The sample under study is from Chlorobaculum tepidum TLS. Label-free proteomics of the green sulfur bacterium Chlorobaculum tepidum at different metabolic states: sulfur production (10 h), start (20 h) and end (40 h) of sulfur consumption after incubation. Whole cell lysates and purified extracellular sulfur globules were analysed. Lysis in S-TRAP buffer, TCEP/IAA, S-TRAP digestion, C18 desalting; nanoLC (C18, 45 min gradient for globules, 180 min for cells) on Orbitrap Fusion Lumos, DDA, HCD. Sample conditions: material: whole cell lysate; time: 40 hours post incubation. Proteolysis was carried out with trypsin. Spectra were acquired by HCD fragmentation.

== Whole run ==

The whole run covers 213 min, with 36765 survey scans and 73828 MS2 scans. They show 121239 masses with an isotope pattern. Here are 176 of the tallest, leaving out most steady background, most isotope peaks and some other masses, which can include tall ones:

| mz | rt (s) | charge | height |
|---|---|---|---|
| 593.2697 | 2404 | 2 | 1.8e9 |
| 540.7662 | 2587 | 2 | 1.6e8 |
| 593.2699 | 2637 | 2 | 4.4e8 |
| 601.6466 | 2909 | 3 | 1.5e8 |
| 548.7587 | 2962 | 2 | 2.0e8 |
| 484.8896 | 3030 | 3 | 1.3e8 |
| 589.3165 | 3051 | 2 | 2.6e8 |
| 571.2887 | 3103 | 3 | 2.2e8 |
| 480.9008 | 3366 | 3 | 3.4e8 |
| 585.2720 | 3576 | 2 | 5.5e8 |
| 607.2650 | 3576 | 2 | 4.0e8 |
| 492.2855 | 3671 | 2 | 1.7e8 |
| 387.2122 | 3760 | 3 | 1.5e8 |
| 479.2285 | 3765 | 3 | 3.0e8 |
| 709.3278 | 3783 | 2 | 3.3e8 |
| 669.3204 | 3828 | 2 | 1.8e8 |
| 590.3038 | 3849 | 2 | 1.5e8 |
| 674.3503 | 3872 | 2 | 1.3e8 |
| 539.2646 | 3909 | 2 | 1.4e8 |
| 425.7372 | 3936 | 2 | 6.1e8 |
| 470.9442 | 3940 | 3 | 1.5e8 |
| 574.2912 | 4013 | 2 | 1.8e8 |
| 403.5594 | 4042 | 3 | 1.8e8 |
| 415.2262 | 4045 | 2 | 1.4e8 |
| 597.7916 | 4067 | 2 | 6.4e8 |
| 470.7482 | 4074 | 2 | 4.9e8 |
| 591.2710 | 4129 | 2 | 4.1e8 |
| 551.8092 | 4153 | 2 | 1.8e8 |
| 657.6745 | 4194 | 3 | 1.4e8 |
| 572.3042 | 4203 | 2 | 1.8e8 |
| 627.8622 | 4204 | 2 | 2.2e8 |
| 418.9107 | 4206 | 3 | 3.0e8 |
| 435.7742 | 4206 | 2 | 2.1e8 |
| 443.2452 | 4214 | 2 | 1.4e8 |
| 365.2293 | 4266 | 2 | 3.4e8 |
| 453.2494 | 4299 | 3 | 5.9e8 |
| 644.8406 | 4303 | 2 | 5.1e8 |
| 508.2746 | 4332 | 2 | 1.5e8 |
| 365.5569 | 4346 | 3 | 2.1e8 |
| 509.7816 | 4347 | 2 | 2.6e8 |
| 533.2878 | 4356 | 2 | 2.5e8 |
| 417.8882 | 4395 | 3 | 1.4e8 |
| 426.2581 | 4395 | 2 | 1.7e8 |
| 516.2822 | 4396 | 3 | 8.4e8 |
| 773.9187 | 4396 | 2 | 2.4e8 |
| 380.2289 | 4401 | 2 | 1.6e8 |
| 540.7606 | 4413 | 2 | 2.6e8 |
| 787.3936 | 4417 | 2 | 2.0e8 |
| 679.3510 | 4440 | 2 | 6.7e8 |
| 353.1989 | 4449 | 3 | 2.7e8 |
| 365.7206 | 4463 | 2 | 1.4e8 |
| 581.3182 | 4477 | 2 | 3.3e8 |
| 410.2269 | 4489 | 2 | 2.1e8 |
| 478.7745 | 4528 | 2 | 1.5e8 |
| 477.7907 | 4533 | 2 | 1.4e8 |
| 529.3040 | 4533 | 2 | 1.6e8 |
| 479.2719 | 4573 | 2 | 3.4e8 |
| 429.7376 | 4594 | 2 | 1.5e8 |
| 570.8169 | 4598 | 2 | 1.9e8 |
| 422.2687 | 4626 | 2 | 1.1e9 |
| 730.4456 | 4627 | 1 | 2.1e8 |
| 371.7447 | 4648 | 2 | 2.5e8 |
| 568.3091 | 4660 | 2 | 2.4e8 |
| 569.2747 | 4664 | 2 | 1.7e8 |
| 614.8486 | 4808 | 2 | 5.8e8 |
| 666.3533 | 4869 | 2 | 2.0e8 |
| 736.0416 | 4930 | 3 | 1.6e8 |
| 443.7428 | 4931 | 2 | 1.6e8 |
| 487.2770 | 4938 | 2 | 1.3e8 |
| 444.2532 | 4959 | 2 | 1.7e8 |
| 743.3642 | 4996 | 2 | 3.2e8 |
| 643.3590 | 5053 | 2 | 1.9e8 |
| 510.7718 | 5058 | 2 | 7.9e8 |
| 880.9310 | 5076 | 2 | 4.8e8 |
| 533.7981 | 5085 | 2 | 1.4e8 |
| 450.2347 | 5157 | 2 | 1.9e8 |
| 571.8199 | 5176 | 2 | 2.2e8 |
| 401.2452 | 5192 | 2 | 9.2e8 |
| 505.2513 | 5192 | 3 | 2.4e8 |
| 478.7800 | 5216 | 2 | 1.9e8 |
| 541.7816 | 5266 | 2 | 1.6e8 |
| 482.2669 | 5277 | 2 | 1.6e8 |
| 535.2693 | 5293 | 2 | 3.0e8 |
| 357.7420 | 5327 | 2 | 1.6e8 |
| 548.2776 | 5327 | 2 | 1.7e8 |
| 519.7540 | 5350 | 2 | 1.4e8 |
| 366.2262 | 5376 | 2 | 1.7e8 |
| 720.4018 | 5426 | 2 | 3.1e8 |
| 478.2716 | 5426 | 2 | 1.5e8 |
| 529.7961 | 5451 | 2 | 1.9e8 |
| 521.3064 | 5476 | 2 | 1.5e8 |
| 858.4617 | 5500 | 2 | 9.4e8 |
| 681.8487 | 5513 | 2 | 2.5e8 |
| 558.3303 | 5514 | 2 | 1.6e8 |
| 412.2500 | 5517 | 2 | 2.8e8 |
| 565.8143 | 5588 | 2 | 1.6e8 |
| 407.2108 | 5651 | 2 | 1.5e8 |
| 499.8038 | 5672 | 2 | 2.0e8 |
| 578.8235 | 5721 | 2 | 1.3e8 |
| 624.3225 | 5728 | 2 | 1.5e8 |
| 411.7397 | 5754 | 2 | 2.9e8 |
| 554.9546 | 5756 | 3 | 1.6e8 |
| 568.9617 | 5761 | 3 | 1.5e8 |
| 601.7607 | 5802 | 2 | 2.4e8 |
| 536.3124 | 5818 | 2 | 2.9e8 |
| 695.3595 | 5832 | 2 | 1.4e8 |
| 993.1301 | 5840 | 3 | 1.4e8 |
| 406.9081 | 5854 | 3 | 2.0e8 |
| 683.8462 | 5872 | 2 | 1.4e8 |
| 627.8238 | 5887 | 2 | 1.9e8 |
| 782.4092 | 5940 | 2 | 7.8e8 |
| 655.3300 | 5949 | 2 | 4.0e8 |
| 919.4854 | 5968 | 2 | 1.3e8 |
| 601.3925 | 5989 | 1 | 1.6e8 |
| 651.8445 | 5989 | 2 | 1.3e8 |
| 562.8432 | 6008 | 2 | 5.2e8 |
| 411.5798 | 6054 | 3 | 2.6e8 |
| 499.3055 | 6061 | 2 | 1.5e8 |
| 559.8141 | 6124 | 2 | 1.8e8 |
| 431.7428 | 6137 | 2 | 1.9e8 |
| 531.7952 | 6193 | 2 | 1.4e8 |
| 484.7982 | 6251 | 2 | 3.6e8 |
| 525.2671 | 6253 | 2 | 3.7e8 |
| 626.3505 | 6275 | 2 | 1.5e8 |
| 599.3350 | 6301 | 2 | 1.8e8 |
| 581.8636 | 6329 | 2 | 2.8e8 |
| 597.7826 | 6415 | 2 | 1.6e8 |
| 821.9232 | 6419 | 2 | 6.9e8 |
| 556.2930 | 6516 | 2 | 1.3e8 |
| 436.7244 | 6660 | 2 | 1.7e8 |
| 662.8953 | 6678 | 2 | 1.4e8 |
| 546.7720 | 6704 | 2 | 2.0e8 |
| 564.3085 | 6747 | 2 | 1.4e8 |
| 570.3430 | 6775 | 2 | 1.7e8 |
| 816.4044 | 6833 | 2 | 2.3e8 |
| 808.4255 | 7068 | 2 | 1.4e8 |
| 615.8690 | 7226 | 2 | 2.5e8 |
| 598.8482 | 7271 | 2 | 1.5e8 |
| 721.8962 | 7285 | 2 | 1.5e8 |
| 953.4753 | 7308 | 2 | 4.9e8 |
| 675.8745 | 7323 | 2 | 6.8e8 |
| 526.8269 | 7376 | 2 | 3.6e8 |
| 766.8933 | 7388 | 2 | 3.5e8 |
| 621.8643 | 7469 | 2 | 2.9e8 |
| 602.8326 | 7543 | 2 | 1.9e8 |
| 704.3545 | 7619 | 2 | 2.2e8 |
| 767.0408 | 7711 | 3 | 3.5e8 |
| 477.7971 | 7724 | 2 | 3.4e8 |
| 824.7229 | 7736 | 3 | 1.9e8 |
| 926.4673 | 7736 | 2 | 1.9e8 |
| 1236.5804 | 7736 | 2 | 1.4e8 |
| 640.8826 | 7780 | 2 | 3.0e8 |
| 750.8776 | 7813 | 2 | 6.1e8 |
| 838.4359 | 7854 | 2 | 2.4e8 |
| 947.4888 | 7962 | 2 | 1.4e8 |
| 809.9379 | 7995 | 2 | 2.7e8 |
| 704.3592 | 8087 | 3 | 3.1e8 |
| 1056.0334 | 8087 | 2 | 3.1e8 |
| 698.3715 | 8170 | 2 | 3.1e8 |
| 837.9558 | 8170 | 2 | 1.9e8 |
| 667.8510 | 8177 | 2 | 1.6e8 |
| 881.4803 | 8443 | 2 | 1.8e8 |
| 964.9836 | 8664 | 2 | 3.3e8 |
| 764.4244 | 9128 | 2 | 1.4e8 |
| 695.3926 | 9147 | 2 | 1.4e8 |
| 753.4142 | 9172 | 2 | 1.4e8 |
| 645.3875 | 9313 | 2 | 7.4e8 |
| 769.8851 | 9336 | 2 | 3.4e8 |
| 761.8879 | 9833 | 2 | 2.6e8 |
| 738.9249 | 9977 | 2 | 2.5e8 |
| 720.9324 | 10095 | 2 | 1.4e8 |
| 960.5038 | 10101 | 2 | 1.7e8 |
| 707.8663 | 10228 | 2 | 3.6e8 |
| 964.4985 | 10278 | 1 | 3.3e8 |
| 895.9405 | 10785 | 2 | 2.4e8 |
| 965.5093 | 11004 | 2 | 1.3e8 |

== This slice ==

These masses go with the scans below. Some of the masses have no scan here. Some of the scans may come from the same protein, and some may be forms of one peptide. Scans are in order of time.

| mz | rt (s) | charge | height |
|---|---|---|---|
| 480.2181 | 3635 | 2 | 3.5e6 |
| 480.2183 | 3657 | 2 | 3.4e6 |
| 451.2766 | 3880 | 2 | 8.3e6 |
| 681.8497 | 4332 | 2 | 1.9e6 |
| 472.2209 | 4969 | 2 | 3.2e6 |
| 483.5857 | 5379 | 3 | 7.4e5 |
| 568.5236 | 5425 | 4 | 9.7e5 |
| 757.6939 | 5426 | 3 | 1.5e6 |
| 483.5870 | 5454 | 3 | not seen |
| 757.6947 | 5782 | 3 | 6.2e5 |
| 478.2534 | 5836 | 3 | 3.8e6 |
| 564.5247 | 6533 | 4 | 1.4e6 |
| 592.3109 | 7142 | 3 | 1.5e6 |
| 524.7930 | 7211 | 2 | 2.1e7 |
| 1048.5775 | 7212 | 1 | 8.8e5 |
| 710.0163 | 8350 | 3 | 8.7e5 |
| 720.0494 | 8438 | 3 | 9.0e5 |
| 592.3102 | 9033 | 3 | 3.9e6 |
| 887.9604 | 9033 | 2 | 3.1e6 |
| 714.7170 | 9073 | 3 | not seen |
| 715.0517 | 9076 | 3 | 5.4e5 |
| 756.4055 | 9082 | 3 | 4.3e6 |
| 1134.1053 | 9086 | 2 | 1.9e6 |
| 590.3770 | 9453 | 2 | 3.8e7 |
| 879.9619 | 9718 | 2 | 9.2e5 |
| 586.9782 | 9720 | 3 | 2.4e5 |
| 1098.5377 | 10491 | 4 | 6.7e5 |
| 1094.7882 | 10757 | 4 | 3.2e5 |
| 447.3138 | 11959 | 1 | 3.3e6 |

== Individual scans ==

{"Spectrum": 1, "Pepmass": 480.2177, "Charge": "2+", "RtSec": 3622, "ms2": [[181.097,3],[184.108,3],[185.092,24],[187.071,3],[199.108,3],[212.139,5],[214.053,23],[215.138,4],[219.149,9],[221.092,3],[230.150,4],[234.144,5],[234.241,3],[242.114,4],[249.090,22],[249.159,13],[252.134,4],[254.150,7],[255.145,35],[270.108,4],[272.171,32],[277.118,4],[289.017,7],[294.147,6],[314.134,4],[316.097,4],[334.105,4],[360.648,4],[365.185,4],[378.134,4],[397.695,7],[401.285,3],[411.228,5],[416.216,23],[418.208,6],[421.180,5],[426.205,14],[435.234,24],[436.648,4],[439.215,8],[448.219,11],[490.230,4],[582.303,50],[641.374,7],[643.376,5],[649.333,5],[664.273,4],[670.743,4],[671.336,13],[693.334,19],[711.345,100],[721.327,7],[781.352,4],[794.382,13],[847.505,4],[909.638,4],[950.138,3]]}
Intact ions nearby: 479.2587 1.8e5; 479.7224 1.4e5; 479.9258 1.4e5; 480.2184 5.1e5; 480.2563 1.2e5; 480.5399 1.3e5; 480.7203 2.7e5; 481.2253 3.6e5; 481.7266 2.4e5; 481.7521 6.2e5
First choice: TM(ox)EFYPR
Match probability: 99%
Close rivals: n/a
Explained peaks: 185.092 is b2-CH4SO+; 221.092 is a2+; 249.090 is b2+; 255.145 is y2-NH3+; 272.171 is y2+; 277.118 is int(EF); 314.134 is b3-CH4SO+; 378.134 is b3+; 418.208 is y3-NH3+; 421.180 is y6-NH3++; 435.234 is y3+; 448.219 is precursor-CH4SO++; 582.303 is y4+; 693.334 is y5-H2O+; 711.345 is y5+; 794.382 is y6-CH4SO+

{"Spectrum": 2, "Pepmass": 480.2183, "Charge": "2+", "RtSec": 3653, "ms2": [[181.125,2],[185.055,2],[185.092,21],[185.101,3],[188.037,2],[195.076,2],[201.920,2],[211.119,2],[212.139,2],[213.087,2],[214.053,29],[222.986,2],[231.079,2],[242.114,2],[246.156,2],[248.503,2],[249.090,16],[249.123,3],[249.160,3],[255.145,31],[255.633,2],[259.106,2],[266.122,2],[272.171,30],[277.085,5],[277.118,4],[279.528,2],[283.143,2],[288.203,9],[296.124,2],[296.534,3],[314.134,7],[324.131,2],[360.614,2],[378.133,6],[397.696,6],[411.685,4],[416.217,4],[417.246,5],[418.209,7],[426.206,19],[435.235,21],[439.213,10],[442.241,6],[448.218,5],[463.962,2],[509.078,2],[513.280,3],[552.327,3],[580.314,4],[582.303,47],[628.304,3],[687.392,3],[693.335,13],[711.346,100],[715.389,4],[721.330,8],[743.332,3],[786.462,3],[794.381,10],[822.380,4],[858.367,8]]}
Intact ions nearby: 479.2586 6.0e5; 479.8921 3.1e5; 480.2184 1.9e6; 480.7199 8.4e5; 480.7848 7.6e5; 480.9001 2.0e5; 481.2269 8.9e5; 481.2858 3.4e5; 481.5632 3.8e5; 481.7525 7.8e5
Same precursor as scan 1. The peaks in common include scan 1's b2+, b3+, y2+, y3+, y4+ and y5+.
First choice: TM(ox)EFYPR
Match probability: 99%
Close rivals: n/a
Explained peaks: 185.092 is b2-CH4SO+; 231.079 is b2-H2O+; 249.090 is b2+; 249.123 is int(EF-CO); 255.145 is y2-NH3+; 259.106 is int(EF-H2O); 272.171 is y2+; 277.085 is int(M(ox)E); 277.118 is int(EF); 283.143 is y4-NH3++; 314.134 is b3-CH4SO+; 378.133 is b3+; 418.209 is y3-NH3+; 435.235 is y3+; 448.218 is precursor-CH4SO++; 582.303 is y4+; 693.335 is y5-H2O+; 711.346 is y5+; 794.381 is y6-CH4SO+

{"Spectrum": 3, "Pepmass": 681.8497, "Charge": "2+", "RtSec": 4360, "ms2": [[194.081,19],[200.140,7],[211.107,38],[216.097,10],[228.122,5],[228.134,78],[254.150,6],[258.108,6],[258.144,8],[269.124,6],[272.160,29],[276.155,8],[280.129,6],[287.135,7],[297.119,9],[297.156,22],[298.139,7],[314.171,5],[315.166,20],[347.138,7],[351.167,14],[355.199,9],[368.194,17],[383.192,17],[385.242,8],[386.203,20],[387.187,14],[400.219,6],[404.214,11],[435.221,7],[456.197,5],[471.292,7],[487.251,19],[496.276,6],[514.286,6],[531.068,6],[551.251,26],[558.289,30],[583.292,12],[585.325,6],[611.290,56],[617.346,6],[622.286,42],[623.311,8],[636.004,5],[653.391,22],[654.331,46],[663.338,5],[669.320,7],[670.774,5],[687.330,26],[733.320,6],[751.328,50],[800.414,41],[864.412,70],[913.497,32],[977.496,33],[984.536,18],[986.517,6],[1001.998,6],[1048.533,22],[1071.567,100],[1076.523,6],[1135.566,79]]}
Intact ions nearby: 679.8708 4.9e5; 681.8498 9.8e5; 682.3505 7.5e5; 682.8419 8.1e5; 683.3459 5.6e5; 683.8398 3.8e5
First choice: VQSALLEAM(ox)QEK
Match probability: 99%
Close rivals: n/a
Explained peaks: 200.140 is a2+; 211.107 is b2-NH3+; 216.097 is int(QS); 228.134 is b2+; 254.150 is int(SAL-H2O); 258.108 is int(QE); 258.144 is y2-H2O+; 269.124 is int(QSA-H2O); 272.160 is int(SAL); 276.155 is y2+; 287.135 is int(QSA); 297.156 is b3-H2O+; 298.139 is b3-NH3+; 314.171 is int(LEA); 315.166 is b3+; 347.138 is int(AM(ox)Q); 368.194 is b4-H2O+; 385.242 is int(SALL); 386.203 is b4+; 387.187 is y3-NH3+; 400.219 is int(QSAL); 404.214 is y3+; 487.251 is y4-CH4SO+; 551.251 is y4+; 558.289 is y5-CH4SO+; 622.286 is y5+; 623.311 is y11-H2O++; 687.330 is y6-CH4SO+; 733.320 is y6-H2O+; 751.328 is y6+; 800.414 is y7-CH4SO+; 864.412 is y7+; 913.497 is y8-CH4SO+; 977.496 is y8+; 984.536 is y9-CH4SO+; 1048.533 is y9+; 1071.567 is y10-CH4SO+; 1135.566 is y10+

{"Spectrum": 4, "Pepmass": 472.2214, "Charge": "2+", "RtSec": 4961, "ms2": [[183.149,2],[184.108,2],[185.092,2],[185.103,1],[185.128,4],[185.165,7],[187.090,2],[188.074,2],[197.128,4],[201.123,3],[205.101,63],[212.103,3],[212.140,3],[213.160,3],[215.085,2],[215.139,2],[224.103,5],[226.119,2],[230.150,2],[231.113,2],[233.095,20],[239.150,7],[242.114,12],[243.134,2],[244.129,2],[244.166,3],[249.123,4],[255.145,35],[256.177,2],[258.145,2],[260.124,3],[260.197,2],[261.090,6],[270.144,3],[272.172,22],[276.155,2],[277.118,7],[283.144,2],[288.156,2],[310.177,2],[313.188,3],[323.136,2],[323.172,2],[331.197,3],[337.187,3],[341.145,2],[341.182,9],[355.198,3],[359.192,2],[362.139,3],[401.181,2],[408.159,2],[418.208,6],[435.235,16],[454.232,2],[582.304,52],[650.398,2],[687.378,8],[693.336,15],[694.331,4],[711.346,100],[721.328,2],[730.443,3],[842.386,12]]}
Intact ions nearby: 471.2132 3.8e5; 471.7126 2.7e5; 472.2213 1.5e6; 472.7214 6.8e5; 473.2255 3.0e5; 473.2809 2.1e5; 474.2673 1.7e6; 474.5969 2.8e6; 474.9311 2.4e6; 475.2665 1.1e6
Relative to scan 1, the neutral mass is about 15.99 Da lighter. Recurring here: scan 1's y2+, y3+, y4+ and y5+. Shifted by that mass: that scan's b2+ to 233.095, b3+ to 362.139.
First choice: TMEFYPR
Match probability: 99%
Close rivals: n/a
Explained peaks: 205.101 is a2+; 215.085 is b2-H2O+; 233.095 is b2+; 249.123 is int(EF-CO); 255.145 is y2-NH3+; 261.090 is int(ME); 272.172 is y2+; 277.118 is int(EF); 283.144 is y4-NH3++; 362.139 is b3+; 408.159 is int(MEF); 418.208 is y3-NH3+; 435.235 is y3+; 582.304 is y4+; 693.336 is y5-H2O+; 711.346 is y5+; 842.386 is y6+

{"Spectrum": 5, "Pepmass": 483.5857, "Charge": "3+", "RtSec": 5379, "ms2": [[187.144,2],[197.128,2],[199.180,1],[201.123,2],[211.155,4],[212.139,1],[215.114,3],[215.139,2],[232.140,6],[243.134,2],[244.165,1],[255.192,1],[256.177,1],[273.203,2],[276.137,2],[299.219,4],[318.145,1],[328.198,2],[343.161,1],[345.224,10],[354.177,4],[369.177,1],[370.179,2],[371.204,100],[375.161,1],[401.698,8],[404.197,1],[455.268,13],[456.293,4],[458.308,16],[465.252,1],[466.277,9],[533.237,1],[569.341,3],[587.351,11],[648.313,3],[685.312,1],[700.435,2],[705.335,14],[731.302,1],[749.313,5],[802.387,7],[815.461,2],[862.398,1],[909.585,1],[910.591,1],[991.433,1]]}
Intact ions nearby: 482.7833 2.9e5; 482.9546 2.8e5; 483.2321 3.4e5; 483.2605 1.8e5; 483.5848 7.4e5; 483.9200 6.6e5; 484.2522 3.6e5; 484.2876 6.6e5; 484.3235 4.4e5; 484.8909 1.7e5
First choice: M(ox)KQETDLELLGR
Match probability: 99%
Close rivals: n/a
Explained peaks: 212.139 is b2-CH4SO+; 215.114 is y2-NH3+; 232.140 is y2+; 276.137 is b2+; 328.198 is y3-NH3+; 345.224 is y3+; 375.161 is b6++; 404.197 is b3+; 458.308 is y4+; 533.237 is b4+; 569.341 is y5-H2O+; 587.351 is y5+; 685.312 is b6-CH4SO+; 700.435 is y6+; 731.302 is b6-H2O+; 749.313 is b6+; 815.461 is y7+; 862.398 is b7+; 991.433 is b8+

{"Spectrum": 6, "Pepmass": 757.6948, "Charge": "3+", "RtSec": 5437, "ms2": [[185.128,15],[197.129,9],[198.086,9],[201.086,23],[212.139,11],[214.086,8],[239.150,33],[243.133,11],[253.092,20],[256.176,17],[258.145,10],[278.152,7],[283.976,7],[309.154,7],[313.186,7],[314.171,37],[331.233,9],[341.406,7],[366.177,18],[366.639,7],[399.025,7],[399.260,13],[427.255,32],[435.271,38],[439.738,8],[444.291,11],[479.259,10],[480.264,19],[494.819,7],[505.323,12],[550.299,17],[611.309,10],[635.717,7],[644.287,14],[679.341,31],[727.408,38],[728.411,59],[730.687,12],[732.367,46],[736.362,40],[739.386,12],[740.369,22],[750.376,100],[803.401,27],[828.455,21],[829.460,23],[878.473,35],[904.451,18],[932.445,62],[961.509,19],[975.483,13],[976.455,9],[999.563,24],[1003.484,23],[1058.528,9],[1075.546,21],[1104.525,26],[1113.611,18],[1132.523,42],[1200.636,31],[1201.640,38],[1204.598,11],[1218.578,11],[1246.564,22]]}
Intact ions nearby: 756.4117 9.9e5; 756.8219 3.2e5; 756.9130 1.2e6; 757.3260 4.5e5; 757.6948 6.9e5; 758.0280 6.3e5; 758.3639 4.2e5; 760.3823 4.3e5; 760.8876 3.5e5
First choice: VRPSYEAEAENM(ox)KAEDFIR
Match probability: 99%
Close rivals: n/a
Explained peaks: 239.150 is b2-NH3+; 256.176 is b2+; 435.271 is y3+; 439.738 is y7++; 550.299 is y4+; 679.341 is y5+; 732.367 is b6+; 736.362 is precursor-CH4SO+++; 750.376 is y6+; 803.401 is b7+; 878.473 is y7+; 904.451 is a8+; 932.445 is b8+; 961.509 is y8-CH4SO+; 975.483 is a9+; 1003.484 is b9+; 1075.546 is y9-CH4SO+; 1104.525 is a10+; 1132.523 is b10+; 1204.598 is y10-CH4SO+; 1218.578 is a11+; 1246.564 is b11+
Likely also present: ALQSNGLTPGEVAVR (2+), giving 185.128 is b2+; 313.186 is b3+; 444.291 is y4+; 727.408 is y7+; 828.455 is y8+

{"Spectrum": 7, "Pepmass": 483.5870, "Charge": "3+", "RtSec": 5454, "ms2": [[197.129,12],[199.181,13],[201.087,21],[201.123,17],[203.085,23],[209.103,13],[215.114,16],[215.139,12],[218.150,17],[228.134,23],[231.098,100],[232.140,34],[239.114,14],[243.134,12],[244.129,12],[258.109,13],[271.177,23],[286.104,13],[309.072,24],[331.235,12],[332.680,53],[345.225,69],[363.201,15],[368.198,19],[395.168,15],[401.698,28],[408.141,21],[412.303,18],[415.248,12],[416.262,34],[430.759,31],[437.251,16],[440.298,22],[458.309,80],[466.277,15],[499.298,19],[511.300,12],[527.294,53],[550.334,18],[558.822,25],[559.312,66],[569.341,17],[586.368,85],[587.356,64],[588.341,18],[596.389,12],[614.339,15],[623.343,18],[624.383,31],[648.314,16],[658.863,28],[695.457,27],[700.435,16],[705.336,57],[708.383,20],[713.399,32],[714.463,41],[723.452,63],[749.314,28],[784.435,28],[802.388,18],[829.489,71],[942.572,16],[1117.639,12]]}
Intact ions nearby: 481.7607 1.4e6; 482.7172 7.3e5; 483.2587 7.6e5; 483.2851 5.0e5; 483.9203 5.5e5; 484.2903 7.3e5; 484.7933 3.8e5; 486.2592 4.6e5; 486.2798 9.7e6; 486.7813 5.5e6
Same precursor as scan 5. Shared peaks include that scan's b6+, y2+, y3+, y4+, y5+ and y6+.
First choice: M(ox)KQETDLELLGR
Match probability: 90%
Close rivals: n/a
Explained peaks: 215.114 is y2-NH3+; 232.140 is y2+; 345.225 is y3+; 440.298 is y4-H2O+; 458.309 is y4+; 569.341 is y5-H2O+; 587.356 is y5+; 700.435 is y6+; 749.314 is b6+
Likely also present: MAESSIDKGIAGLR (3+), giving 203.085 is b2+; 416.262 is y4+; 586.368 is y6+; 714.463 is y7+; 829.489 is y8+; 942.572 is y9+

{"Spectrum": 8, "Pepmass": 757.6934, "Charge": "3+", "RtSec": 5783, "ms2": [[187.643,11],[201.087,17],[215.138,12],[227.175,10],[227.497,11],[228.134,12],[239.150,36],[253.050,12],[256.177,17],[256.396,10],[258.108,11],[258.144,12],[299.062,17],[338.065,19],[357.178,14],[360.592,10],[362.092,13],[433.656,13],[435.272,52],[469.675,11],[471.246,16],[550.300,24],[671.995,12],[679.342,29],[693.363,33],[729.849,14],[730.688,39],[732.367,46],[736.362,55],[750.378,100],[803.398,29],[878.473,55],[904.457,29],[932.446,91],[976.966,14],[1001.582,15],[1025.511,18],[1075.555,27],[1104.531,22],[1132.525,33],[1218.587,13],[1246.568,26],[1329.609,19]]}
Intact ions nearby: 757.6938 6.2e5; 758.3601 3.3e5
The same precursor as scan 6, but 6 min later. Recurring here: scan 6's b8+, b10+, b11+, y3+, y4+, y5+, y6+ and y7+.
First choice: VRPSYEAEAENM(ox)KAEDFIR
Match probability: 99%
Close rivals: n/a
Explained peaks: 201.087 is int(EA); 239.150 is b2-NH3+; 256.177 is b2+; 435.272 is y3+; 550.300 is y4+; 679.342 is y5+; 732.367 is b6+; 736.362 is precursor-CH4SO+++; 750.378 is y6+; 803.398 is b7+; 878.473 is y7+; 904.457 is a8+; 932.446 is b8+; 1025.511 is y8+; 1075.555 is y9-CH4SO+; 1104.531 is a10+; 1132.525 is b10+; 1246.568 is b11+; 1329.609 is b12-CH4SO+

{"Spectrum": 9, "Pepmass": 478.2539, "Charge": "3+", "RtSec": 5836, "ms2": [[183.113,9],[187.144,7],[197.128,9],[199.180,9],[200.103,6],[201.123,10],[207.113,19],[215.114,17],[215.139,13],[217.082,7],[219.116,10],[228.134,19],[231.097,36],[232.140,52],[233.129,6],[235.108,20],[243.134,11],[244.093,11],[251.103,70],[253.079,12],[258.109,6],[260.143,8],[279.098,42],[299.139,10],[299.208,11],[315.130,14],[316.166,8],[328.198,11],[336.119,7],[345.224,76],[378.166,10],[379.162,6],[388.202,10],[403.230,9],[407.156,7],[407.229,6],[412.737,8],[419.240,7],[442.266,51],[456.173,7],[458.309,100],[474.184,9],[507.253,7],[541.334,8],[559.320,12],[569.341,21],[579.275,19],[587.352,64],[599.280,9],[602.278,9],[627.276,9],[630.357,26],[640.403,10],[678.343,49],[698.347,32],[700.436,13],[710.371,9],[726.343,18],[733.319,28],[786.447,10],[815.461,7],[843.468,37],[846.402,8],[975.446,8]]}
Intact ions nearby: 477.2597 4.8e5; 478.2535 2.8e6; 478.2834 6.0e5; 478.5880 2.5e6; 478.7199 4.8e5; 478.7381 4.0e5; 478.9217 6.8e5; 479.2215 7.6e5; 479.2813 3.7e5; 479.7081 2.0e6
Relative to scan 5, this peptide measures about 16.00 Da lighter. Recurring here: that scan's y2+, y3+, y4+, y5+, y6+ and y7+. Moved by the same mass: scan 5's b2+ to 260.143, b3+ to 388.202, b6+ to 733.319, b7+ to 846.402, b8+ to 975.446.
First choice: MKQETDLELLGR
Match probability: 99%
Close rivals: n/a
Explained peaks: 215.114 is y2-NH3+; 232.140 is y2+; 260.143 is b2+; 328.198 is y3-NH3+; 345.224 is y3+; 388.202 is b3+; 458.309 is y4+; 474.184 is int(QETD); 569.341 is y5-H2O+; 587.352 is y5+; 700.436 is y6+; 733.319 is b6+; 815.461 is y7+; 846.402 is b7+; 975.446 is b8+

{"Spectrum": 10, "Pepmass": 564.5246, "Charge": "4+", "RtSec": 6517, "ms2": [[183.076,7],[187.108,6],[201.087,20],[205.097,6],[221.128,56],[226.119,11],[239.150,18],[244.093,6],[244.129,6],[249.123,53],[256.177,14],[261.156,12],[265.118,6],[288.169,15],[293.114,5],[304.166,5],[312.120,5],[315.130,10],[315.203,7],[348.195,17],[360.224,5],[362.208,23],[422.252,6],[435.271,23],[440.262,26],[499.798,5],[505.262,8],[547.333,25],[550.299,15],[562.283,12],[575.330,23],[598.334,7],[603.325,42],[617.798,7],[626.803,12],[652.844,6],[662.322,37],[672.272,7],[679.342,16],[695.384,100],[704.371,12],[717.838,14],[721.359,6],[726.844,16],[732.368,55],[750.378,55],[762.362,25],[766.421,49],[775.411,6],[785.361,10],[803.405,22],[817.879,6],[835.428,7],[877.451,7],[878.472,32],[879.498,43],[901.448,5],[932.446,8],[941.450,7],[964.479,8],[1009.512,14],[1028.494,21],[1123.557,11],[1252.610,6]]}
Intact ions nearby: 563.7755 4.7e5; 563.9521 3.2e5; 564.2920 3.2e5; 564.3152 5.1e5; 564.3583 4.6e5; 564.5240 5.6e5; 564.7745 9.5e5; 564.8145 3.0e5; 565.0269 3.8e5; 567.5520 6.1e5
Relative to scan 8, this peptide measures about 15.99 Da lighter. The peaks in common include scan 8's b6+, b7+, b8+, y3+, y4+, y5+, y6+ and y7+. Shifted by that mass: that scan's y8+ to 1009.512.
First choice: VRPSYEAEAENMKAEDFIR
Match probability: 99%
Close rivals: n/a
Explained peaks: 183.076 is int(EA-H2O); 201.087 is int(EA); 239.150 is b2-NH3+; 244.093 is int(EN); 256.177 is b2+; 265.118 is int(YE-CO); 293.114 is int(YE); 315.130 is int(AEN); 422.252 is b4-H2O+; 435.271 is y3+; 440.262 is b4+; 505.262 is y8++; 550.299 is y4+; 562.283 is y9++; 575.330 is a5+; 603.325 is b5+; 617.798 is y10-H2O++; 626.803 is y10++; 662.322 is y11++; 679.342 is y5+; 704.371 is a6+; 717.838 is y12-H2O++; 726.844 is y12++; 732.368 is b6+; 750.378 is y6+; 762.362 is y13++; 775.411 is a7+; 803.405 is b7+; 817.879 is y14-H2O++; 878.472 is y7+; 932.446 is b8+; 1009.512 is y8+; 1123.557 is y9+; 1252.610 is y10+

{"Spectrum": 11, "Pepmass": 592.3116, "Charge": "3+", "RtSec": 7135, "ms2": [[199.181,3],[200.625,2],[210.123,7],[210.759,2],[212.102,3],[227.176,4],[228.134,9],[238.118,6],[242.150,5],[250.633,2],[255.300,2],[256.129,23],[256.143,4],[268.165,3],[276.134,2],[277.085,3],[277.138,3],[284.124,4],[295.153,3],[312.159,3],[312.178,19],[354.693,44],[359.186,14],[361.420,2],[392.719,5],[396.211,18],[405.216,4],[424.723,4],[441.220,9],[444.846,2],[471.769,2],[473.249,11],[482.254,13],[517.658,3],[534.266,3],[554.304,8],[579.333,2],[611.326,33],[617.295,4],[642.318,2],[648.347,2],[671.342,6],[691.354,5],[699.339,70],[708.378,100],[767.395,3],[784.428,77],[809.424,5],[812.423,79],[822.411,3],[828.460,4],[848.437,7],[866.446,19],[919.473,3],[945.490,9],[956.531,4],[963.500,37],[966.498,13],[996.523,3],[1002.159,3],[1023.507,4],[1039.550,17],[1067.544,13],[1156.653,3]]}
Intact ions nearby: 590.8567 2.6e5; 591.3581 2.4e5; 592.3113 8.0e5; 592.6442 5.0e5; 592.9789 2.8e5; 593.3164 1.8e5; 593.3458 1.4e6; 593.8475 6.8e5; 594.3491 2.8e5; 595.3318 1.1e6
First choice: M(ox)GPVFANVILADEINR
Match probability: 60%
Close rivals: n/a
Explained peaks: 238.118 is b3-CH4SO+; 359.186 is y6++; 699.339 is y6-H2O+; 812.423 is y7-H2O+; 945.490 is b9+; 1156.653 is y10+

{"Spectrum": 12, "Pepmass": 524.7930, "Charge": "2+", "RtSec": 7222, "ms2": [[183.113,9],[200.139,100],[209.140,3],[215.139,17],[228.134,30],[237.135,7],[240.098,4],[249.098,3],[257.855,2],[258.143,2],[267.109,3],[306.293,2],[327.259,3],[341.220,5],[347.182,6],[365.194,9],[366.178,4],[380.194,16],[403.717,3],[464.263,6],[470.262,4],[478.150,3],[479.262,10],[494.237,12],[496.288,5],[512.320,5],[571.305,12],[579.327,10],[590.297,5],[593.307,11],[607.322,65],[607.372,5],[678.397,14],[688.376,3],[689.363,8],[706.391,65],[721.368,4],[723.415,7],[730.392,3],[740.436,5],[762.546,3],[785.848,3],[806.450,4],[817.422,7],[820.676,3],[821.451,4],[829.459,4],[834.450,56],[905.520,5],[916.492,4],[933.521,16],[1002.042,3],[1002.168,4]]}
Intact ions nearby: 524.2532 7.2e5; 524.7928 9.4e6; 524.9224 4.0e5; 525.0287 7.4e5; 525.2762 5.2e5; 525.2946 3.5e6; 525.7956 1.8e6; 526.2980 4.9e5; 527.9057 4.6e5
First choice: NILEHVQVP
Match probability: 99%
Close rivals: n/a
Explained peaks: 200.139 is a2+; 209.140 is int(HV-CO); 215.139 is y2+; 228.134 is b2+; 237.135 is int(HV); 249.098 is int(EH-H2O); 267.109 is int(EH); 341.220 is b3+; 365.194 is int(HVQ); 366.178 is int(EHV); 380.194 is int(LEH); 464.263 is int(HVQV); 470.262 is b4+; 479.262 is int(LEHV); 494.237 is int(EHVQ); 579.327 is y5+; 590.297 is b5-NH3+; 607.322 is b5+; 678.397 is a6+; 688.376 is b6-H2O+; 689.363 is b6-NH3+; 706.391 is b6+; 806.450 is a7+; 817.422 is b7-NH3+; 821.451 is y7+; 834.450 is b7+; 905.520 is a8+; 916.492 is b8-NH3+; 933.521 is b8+

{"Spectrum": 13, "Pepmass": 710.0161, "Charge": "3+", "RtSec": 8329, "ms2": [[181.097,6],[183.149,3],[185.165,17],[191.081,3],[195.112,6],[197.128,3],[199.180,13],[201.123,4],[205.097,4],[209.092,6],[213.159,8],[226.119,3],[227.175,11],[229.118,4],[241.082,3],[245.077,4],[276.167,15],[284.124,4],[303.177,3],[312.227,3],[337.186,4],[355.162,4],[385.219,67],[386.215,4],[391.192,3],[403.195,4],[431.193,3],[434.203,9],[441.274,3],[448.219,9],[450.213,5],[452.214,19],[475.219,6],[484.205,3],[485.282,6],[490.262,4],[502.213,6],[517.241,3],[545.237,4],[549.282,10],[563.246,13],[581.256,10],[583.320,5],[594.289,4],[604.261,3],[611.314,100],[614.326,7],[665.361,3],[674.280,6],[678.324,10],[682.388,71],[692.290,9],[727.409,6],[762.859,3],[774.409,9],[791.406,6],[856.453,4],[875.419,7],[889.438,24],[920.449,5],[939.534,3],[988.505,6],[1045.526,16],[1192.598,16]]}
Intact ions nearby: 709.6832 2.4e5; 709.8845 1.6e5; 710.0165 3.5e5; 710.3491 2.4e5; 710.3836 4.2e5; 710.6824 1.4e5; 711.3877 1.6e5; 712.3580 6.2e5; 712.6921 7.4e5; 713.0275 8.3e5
First choice: VIVEYPTFEEELEVM(ox)QR picked at isotope +1
Match probability: 99%
Close rivals: n/a
Explained peaks: 185.165 is a2+; 213.159 is b2+; 303.177 is y2+; 312.227 is b3+; 386.215 is y3-CH4SO+; 441.274 is b4+; 450.213 is y3+; 452.214 is y7-NH3++; 485.282 is y4-CH4SO+; 549.282 is y4+; 581.256 is y9-NH3++; 614.326 is y5-CH4SO+; 678.324 is y5+; 727.409 is y6-CH4SO+; 791.406 is y6+; 856.453 is y7-CH4SO+; 920.449 is y7+

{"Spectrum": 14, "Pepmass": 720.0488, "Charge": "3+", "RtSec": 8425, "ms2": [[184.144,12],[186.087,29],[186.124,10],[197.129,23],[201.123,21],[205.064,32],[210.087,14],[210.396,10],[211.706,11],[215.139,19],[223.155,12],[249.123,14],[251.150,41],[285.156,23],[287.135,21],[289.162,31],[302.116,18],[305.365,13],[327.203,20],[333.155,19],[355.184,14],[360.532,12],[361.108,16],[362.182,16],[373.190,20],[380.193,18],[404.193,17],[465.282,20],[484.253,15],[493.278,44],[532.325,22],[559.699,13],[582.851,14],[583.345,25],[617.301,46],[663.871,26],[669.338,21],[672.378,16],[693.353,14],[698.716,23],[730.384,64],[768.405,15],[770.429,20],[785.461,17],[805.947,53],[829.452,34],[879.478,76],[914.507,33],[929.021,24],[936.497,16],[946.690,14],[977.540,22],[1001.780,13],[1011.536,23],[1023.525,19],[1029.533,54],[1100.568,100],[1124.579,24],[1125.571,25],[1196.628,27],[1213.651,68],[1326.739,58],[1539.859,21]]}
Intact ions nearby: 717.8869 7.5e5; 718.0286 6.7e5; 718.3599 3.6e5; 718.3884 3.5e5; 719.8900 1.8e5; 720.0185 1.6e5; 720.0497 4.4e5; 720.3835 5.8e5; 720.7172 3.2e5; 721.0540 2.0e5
First choice: M(ox)GPVFANVILADEINRSPAK
Match probability: 99%
Close rivals: n/a
Explained peaks: 186.087 is int(AN); 197.129 is int(PV); 201.123 is y2-NH3+; 205.064 is b2+; 285.156 is int(ANV); 302.116 is b3+; 327.203 is int(NVI); 333.155 is int(FAN); 484.253 is b5-CH4SO+; 663.871 is y12++; 669.338 is b7-CH4SO+; 672.378 is y6+; 698.716 is precursor-CH4SO+++; 768.405 is b8-CH4SO+; 770.429 is y14++; 785.461 is y7+; 805.947 is y15++; 879.478 is y16++; 914.507 is y8+; 929.021 is y17++; 977.540 is y18++; 1029.533 is y9+; 1100.568 is y10+; 1196.628 is y11-NH3+; 1213.651 is y11+; 1326.739 is y12+; 1539.859 is y14+
Likely also present: FLM(ox)ETEYITGQVINVDGGR (3+), giving 289.162 is y3+; 617.301 is y6+; 730.384 is y7+; 829.452 is y8+

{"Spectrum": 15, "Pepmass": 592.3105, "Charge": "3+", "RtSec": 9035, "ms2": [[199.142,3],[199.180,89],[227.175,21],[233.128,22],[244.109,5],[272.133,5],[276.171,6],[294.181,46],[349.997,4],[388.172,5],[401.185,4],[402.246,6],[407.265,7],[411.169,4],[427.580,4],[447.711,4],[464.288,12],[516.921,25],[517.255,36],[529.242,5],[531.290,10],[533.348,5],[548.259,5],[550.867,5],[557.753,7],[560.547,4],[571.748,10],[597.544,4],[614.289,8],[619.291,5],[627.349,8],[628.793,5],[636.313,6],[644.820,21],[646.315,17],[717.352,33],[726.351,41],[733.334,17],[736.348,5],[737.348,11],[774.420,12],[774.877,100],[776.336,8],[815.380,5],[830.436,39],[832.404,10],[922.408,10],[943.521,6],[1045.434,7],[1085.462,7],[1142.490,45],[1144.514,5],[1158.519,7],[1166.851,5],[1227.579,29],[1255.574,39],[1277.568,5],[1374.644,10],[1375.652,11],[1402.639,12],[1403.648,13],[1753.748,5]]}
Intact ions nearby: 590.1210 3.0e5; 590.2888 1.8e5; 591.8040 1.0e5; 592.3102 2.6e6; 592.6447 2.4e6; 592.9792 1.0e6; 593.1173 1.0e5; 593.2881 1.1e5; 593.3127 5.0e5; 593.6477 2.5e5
Relative to scan 14, the neutral mass is about 383.21 Da lighter. Shifted by that mass: scan 14's y7+ to 402.246 (y3+ here), y8+ to 531.290 (y4+ here), y9+ to 646.315 (y5+ here), y10+ to 717.352 (y6+ here), y11+ to 830.436 (y7+ here).
First choice: M(ox)GPVFANVILADEINR
Match probability: 99%
Close rivals: n/a
Explained peaks: 272.133 is y2-NH3+; 401.185 is b4+; 402.246 is y3+; 531.290 is y4+; 548.259 is b5+; 619.291 is b6+; 646.315 is y5+; 717.352 is y6+; 733.334 is b7+; 815.380 is b8-NH3+; 830.436 is y7+; 832.404 is b8+; 943.521 is y8+

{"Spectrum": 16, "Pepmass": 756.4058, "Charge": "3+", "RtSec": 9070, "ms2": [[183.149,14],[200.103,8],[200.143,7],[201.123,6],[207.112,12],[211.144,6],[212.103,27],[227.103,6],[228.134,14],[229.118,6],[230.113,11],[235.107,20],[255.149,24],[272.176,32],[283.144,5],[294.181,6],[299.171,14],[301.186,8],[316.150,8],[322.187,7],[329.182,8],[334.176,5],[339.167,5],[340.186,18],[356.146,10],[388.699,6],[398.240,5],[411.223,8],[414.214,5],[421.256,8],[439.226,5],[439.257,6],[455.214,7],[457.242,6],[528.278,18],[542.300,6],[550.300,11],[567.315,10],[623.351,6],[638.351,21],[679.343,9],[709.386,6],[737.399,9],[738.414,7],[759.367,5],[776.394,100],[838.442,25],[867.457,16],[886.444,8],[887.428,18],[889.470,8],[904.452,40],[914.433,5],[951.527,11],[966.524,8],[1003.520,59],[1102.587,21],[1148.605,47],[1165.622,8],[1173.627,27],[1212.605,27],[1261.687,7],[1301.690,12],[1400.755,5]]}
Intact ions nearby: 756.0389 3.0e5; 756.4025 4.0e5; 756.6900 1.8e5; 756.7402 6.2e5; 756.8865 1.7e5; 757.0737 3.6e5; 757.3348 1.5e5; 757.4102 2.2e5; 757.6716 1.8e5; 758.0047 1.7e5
First choice: ASAVQAPIEVQAVVQPEEVFR
Match probability: 99%
Close rivals: n/a
Explained peaks: 183.149 is int(PI-CO); 200.103 is int(QA); 201.123 is int(EV-CO); 211.144 is int(PI); 212.103 is b3-H2O+; 227.103 is int(PE); 228.134 is int(VQ); 229.118 is int(EV); 230.113 is b3+; 299.171 is int(AVQ); 301.186 is a4+; 322.187 is y2+; 329.182 is b4+; 340.186 is int(PIE); 356.146 is int(PEE); 388.699 is y6++; 398.240 is int(VQAV); 411.223 is int(APIE); 421.256 is y3+; 439.226 is b5-H2O+; 439.257 is int(PIEV); 455.214 is int(PEEV); 457.242 is b5+; 528.278 is b6+; 550.300 is y4+; 567.315 is int(PIEVQ); 638.351 is int(PIEVQA); 679.343 is y5+; 738.414 is b8+; 759.367 is y6-NH3+; 776.394 is y6+; 867.457 is b9+; 886.444 is y7-H2O+; 887.428 is y7-NH3+; 904.452 is y7+; 966.524 is b10+; 1003.520 is y8+; 1102.587 is y9+; 1148.605 is b12-NH3+; 1165.622 is b12+; 1173.627 is y10+; 1301.690 is y11+; 1400.755 is y12+

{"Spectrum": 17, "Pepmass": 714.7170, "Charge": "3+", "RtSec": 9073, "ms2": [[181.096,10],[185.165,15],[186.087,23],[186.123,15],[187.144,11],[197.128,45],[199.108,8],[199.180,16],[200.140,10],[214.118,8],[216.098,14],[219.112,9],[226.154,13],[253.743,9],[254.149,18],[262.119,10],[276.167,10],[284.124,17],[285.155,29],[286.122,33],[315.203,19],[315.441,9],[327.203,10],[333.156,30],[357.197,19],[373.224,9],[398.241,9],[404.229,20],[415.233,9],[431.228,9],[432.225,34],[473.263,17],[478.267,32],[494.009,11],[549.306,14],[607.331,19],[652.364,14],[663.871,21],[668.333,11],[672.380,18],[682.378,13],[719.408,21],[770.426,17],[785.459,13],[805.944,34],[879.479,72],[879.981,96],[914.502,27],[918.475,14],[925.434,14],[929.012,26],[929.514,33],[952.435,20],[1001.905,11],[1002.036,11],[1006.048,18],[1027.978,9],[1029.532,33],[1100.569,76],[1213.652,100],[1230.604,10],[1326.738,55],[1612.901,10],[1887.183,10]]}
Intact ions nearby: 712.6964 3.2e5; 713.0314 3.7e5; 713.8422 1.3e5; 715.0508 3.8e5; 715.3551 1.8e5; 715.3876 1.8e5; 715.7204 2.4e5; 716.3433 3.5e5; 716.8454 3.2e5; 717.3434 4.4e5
Compared with scan 14, the neutral mass is about 16.00 Da lighter. Recurring here: that scan's y10+, y11+, y12+, y12++, y14++, y15++, y16++ and y17++. Moved by the same mass: scan 14's b3+ to 286.122.
First choice: MGPVFANVILADEINRSPAK
Match probability: 99%
Close rivals: n/a
Explained peaks: 186.087 is int(AN); 186.123 is int(NV-CO); 197.128 is int(PV); 200.140 is y2-H2O+; 214.118 is int(NV); 219.112 is int(FA); 254.149 is int(GPV); 285.155 is int(ANV); 286.122 is b3+; 315.203 is y3+; 327.203 is int(NVI); 333.156 is int(FAN); 398.241 is int(ANVI); 415.233 is int(PVFA); 432.225 is int(VFAN); 607.331 is y11++; 663.871 is y12++; 672.380 is y6+; 770.426 is y14++; 785.459 is y7+; 805.944 is y15++; 879.479 is y16++; 879.981 is y16++ M+1; 914.502 is y8+; 929.012 is y17++; 929.514 is y17++ M+1; 1006.048 is y19++; 1029.532 is y9+; 1100.569 is y10+; 1213.652 is y11+; 1326.738 is y12+

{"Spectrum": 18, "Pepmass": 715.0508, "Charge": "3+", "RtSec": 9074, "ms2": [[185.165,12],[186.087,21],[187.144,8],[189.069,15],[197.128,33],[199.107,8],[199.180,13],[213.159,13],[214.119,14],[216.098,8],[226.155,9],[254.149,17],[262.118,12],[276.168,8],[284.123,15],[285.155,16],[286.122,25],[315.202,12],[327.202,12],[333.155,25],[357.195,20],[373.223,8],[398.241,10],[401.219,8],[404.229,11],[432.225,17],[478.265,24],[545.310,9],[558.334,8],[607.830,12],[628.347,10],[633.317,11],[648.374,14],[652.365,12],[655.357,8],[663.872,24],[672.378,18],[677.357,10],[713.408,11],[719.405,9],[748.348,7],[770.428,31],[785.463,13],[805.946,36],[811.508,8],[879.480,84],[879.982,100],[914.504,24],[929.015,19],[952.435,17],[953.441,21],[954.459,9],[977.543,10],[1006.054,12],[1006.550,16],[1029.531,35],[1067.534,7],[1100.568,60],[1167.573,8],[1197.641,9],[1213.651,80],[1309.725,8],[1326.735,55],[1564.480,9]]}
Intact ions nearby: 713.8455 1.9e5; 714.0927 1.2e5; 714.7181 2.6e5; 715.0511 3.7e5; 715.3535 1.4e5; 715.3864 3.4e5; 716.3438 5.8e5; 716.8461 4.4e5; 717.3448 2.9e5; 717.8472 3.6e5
First choice: MGPVFANVILADEINRSPAK picked at isotope +1
Match probability: 99%
Close rivals: n/a
Explained peaks: 185.165 is int(VI-CO); 186.087 is int(AN); 189.069 is b2+; 197.128 is int(PV); 213.159 is int(VI); 214.119 is int(NV); 254.149 is int(GPV); 285.155 is int(ANV); 286.122 is b3+; 315.202 is y3+; 327.202 is int(NVI); 333.155 is int(FAN); 398.241 is int(ANVI); 401.219 is int(GPVF); 432.225 is int(VFAN); 558.334 is y5+; 628.347 is int(PVFANV); 655.357 is y6-NH3+; 663.872 is y12++; 672.378 is y6+; 713.408 is y13++; 770.428 is y14++; 785.463 is y7+; 805.946 is y15++; 879.480 is y16++; 879.982 is y16++ M+1; 914.504 is y8+; 929.015 is y17++; 977.543 is y18++; 1006.054 is y19++; 1006.550 is y19++ M+1; 1029.531 is y9+; 1100.568 is y10+; 1213.651 is y11+; 1326.735 is y12+

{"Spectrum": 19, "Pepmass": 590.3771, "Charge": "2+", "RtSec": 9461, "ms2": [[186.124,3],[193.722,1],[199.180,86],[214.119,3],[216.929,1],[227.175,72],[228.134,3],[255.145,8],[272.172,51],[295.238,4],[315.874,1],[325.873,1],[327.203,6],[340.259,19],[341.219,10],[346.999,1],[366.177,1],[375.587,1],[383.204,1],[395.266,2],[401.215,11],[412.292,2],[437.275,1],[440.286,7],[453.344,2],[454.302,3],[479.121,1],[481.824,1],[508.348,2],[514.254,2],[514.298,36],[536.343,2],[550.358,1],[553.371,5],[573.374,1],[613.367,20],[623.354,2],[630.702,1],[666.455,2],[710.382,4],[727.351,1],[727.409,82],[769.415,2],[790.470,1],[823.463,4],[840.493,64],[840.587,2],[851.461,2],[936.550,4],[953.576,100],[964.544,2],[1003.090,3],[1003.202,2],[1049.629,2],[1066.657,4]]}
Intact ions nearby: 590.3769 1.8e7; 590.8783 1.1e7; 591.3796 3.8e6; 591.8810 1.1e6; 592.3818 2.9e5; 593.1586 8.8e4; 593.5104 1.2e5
First choice: no confident match

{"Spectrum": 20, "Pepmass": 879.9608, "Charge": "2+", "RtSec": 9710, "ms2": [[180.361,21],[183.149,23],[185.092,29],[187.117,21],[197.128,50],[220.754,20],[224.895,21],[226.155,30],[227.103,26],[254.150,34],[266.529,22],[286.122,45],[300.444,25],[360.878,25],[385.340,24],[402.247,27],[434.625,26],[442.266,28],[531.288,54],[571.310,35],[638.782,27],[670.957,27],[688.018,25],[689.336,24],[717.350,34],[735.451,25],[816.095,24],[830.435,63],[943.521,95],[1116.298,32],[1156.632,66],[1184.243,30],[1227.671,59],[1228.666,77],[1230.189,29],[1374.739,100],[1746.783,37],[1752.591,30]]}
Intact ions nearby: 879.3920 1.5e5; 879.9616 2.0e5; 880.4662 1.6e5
Against scan 15, the neutral mass is about 16.00 Da lighter. Recurring here: scan 15's y3+, y4+, y7+ and y8+.
First choice: MGPVFANVILADEINR
Match probability: 99%
Close rivals: n/a
Explained peaks: 254.150 is int(GPV); 286.122 is b3+; 402.247 is y3+; 531.288 is y4+; 830.435 is y7+; 943.521 is y8+; 1156.632 is y10+; 1227.671 is y11+; 1228.666 is y11+ M+1; 1374.739 is y12+

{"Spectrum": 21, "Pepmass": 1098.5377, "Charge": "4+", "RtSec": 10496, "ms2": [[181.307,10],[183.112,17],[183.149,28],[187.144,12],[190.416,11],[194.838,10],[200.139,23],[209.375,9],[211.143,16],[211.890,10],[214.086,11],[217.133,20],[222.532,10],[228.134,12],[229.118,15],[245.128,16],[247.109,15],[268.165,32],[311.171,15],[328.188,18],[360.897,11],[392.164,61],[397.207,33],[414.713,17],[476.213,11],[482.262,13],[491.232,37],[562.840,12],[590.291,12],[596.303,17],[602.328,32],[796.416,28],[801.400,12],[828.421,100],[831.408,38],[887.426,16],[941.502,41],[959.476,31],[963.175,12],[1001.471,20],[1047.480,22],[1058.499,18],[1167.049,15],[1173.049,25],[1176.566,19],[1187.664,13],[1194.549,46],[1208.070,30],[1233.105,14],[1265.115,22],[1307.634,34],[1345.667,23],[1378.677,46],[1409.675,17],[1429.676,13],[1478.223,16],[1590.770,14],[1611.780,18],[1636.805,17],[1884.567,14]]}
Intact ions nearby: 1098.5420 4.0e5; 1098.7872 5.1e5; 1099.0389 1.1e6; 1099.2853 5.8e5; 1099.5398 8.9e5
First choice: QVTIGDVTYPLGEPFM(ox)VLATQNPVEHEGTYM(ox)LPEAQLDR
Match probability: 60%
Close rivals: n/a
Explained peaks: 200.139 is a2+; 228.134 is b2+; 268.165 is int(PLG); 311.171 is b3-H2O+; 392.164 is int(PFM(ox)); 397.207 is int(PLGE); 414.713 is y7++; 482.262 is b5-NH3+; 491.232 is int(PFM(ox)V); 596.303 is b6-H2O+; 602.328 is y5+; 796.416 is b8-H2O+; 828.421 is y7+; 941.502 is y8+; 959.476 is b9-H2O+; 1208.070 is y21++; 1345.667 is y12-CH4SO+; 1409.675 is y12+; 1611.780 is y14-CH4SO+

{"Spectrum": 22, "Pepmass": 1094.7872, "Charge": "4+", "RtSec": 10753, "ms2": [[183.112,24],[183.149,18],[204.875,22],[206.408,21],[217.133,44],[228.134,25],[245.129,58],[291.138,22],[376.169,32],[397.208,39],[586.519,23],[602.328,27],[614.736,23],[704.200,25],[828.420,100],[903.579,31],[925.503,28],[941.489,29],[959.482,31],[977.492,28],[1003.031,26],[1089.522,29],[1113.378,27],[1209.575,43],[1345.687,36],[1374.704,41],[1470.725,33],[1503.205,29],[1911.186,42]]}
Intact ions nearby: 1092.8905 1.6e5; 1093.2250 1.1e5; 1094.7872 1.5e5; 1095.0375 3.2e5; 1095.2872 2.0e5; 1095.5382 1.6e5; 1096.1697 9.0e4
First choice: QVTIGDVTYPLGEPFMVLATQNPVEHEGTYM(ox)LPEAQLDR picked at isotope +1
Match probability: 35%
Close rivals: QVTIGDVTYPLGEPFM(ox)VLATQNPVEHEGTYMLPEAQLDR picked at isotope +1 20%
Same sequence; the site is what is uncertain.
Explained peaks, assuming the first: 228.134 is b2+; 376.169 is int(PFM); 397.208 is int(PLGE); 602.328 is y5+; 828.420 is y7+; 941.489 is y8+; 959.482 is b9-H2O+; 977.492 is b9+; 1470.725 is b14+

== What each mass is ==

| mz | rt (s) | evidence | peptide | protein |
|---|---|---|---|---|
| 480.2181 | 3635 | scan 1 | TM(ox)EFYPR | Magnesium chelatase, subunit I, putative (Q8KGA5) |
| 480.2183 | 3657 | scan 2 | TM(ox)EFYPR | Magnesium chelatase, subunit I, putative (Q8KGA5) |
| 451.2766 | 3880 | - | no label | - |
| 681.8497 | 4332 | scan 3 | VQSALLEAM(ox)QEK | Magnesium chelatase, subunit I, putative (Q8KGA5) |
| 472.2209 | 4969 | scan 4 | TMEFYPR | Magnesium chelatase, subunit I, putative (Q8KGA5) |
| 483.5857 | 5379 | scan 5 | M(ox)KQETDLELLGR | Magnesium chelatase, subunit I, putative (Q8KGA5) |
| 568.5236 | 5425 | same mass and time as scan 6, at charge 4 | VRPSYEAEAENM(ox)KAEDFIR | Magnesium chelatase, subunit I, putative (Q8KGA5) |
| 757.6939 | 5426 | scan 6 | VRPSYEAEAENM(ox)KAEDFIR | Magnesium chelatase, subunit I, putative (Q8KGA5) |
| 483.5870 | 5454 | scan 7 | M(ox)KQETDLELLGR | Magnesium chelatase, subunit I, putative (Q8KGA5) |
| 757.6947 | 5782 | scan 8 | VRPSYEAEAENM(ox)KAEDFIR | Magnesium chelatase, subunit I, putative (Q8KGA5) |
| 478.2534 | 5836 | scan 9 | MKQETDLELLGR | Magnesium chelatase, subunit I, putative (Q8KGA5) |
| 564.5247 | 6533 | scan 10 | VRPSYEAEAENMKAEDFIR | Magnesium chelatase, subunit I, putative (Q8KGA5) |
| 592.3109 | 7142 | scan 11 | M(ox)GPVFANVILADEINR (uncertain) | Magnesium chelatase, subunit I, putative (Q8KGA5), if the peptide is right |
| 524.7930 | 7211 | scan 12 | NILEHVQVP | Magnesium chelatase, subunit I, putative (Q8KGA5) |
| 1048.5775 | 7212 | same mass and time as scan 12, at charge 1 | NILEHVQVP | Magnesium chelatase, subunit I, putative (Q8KGA5) |
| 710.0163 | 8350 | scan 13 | VIVEYPTFEEELEVM(ox)QR picked at isotope +1 | Magnesium chelatase, subunit I, putative (Q8KGA5) |
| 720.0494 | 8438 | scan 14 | M(ox)GPVFANVILADEINRSPAK | Magnesium chelatase, subunit I, putative (Q8KGA5) |
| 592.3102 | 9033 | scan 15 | M(ox)GPVFANVILADEINR | Magnesium chelatase, subunit I, putative (Q8KGA5) |
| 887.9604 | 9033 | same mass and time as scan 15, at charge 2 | M(ox)GPVFANVILADEINR | Magnesium chelatase, subunit I, putative (Q8KGA5) |
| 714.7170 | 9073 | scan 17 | MGPVFANVILADEINRSPAK | Magnesium chelatase, subunit I, putative (Q8KGA5) |
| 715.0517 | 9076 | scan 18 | MGPVFANVILADEINRSPAK picked at isotope +1 | Magnesium chelatase, subunit I, putative (Q8KGA5) |
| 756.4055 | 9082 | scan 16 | ASAVQAPIEVQAVVQPEEVFR | Magnesium chelatase, subunit I, putative (Q8KGA5) |
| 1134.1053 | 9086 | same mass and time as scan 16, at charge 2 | ASAVQAPIEVQAVVQPEEVFR | Magnesium chelatase, subunit I, putative (Q8KGA5) |
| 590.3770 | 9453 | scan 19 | no label | - |
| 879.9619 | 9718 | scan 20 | MGPVFANVILADEINR | Magnesium chelatase, subunit I, putative (Q8KGA5) |
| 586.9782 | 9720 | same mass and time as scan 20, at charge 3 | MGPVFANVILADEINR | Magnesium chelatase, subunit I, putative (Q8KGA5) |
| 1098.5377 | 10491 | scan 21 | QVTIGDVTYPLGEPFM(ox)VLATQNPVEHEGTYM(ox)LPEAQLDR (uncertain) | Magnesium chelatase, subunit I, putative (Q8KGA5), if the peptide is right |
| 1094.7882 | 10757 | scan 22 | QVTIGDVTYPLGEPFMVLATQNPVEHEGTYM(ox)LPEAQLDR picked at isotope +1 (only a guess) | Magnesium chelatase, subunit I, putative (Q8KGA5), if the peptide is right |
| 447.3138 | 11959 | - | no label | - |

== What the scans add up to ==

- Scans 1, 2, 3, 4, 5, 6, 7, 8, 9, 10, 12, 13, 14, 15, 16, 17, 18 and 20: 9 peptides of Magnesium chelatase, subunit I, putative (CT0063, Q8KGA5). These scans cover residues 1-12, 101-139, 183-220 and 305-332 of its 332 residues. Scans 11, 21 and 22 may belong here too.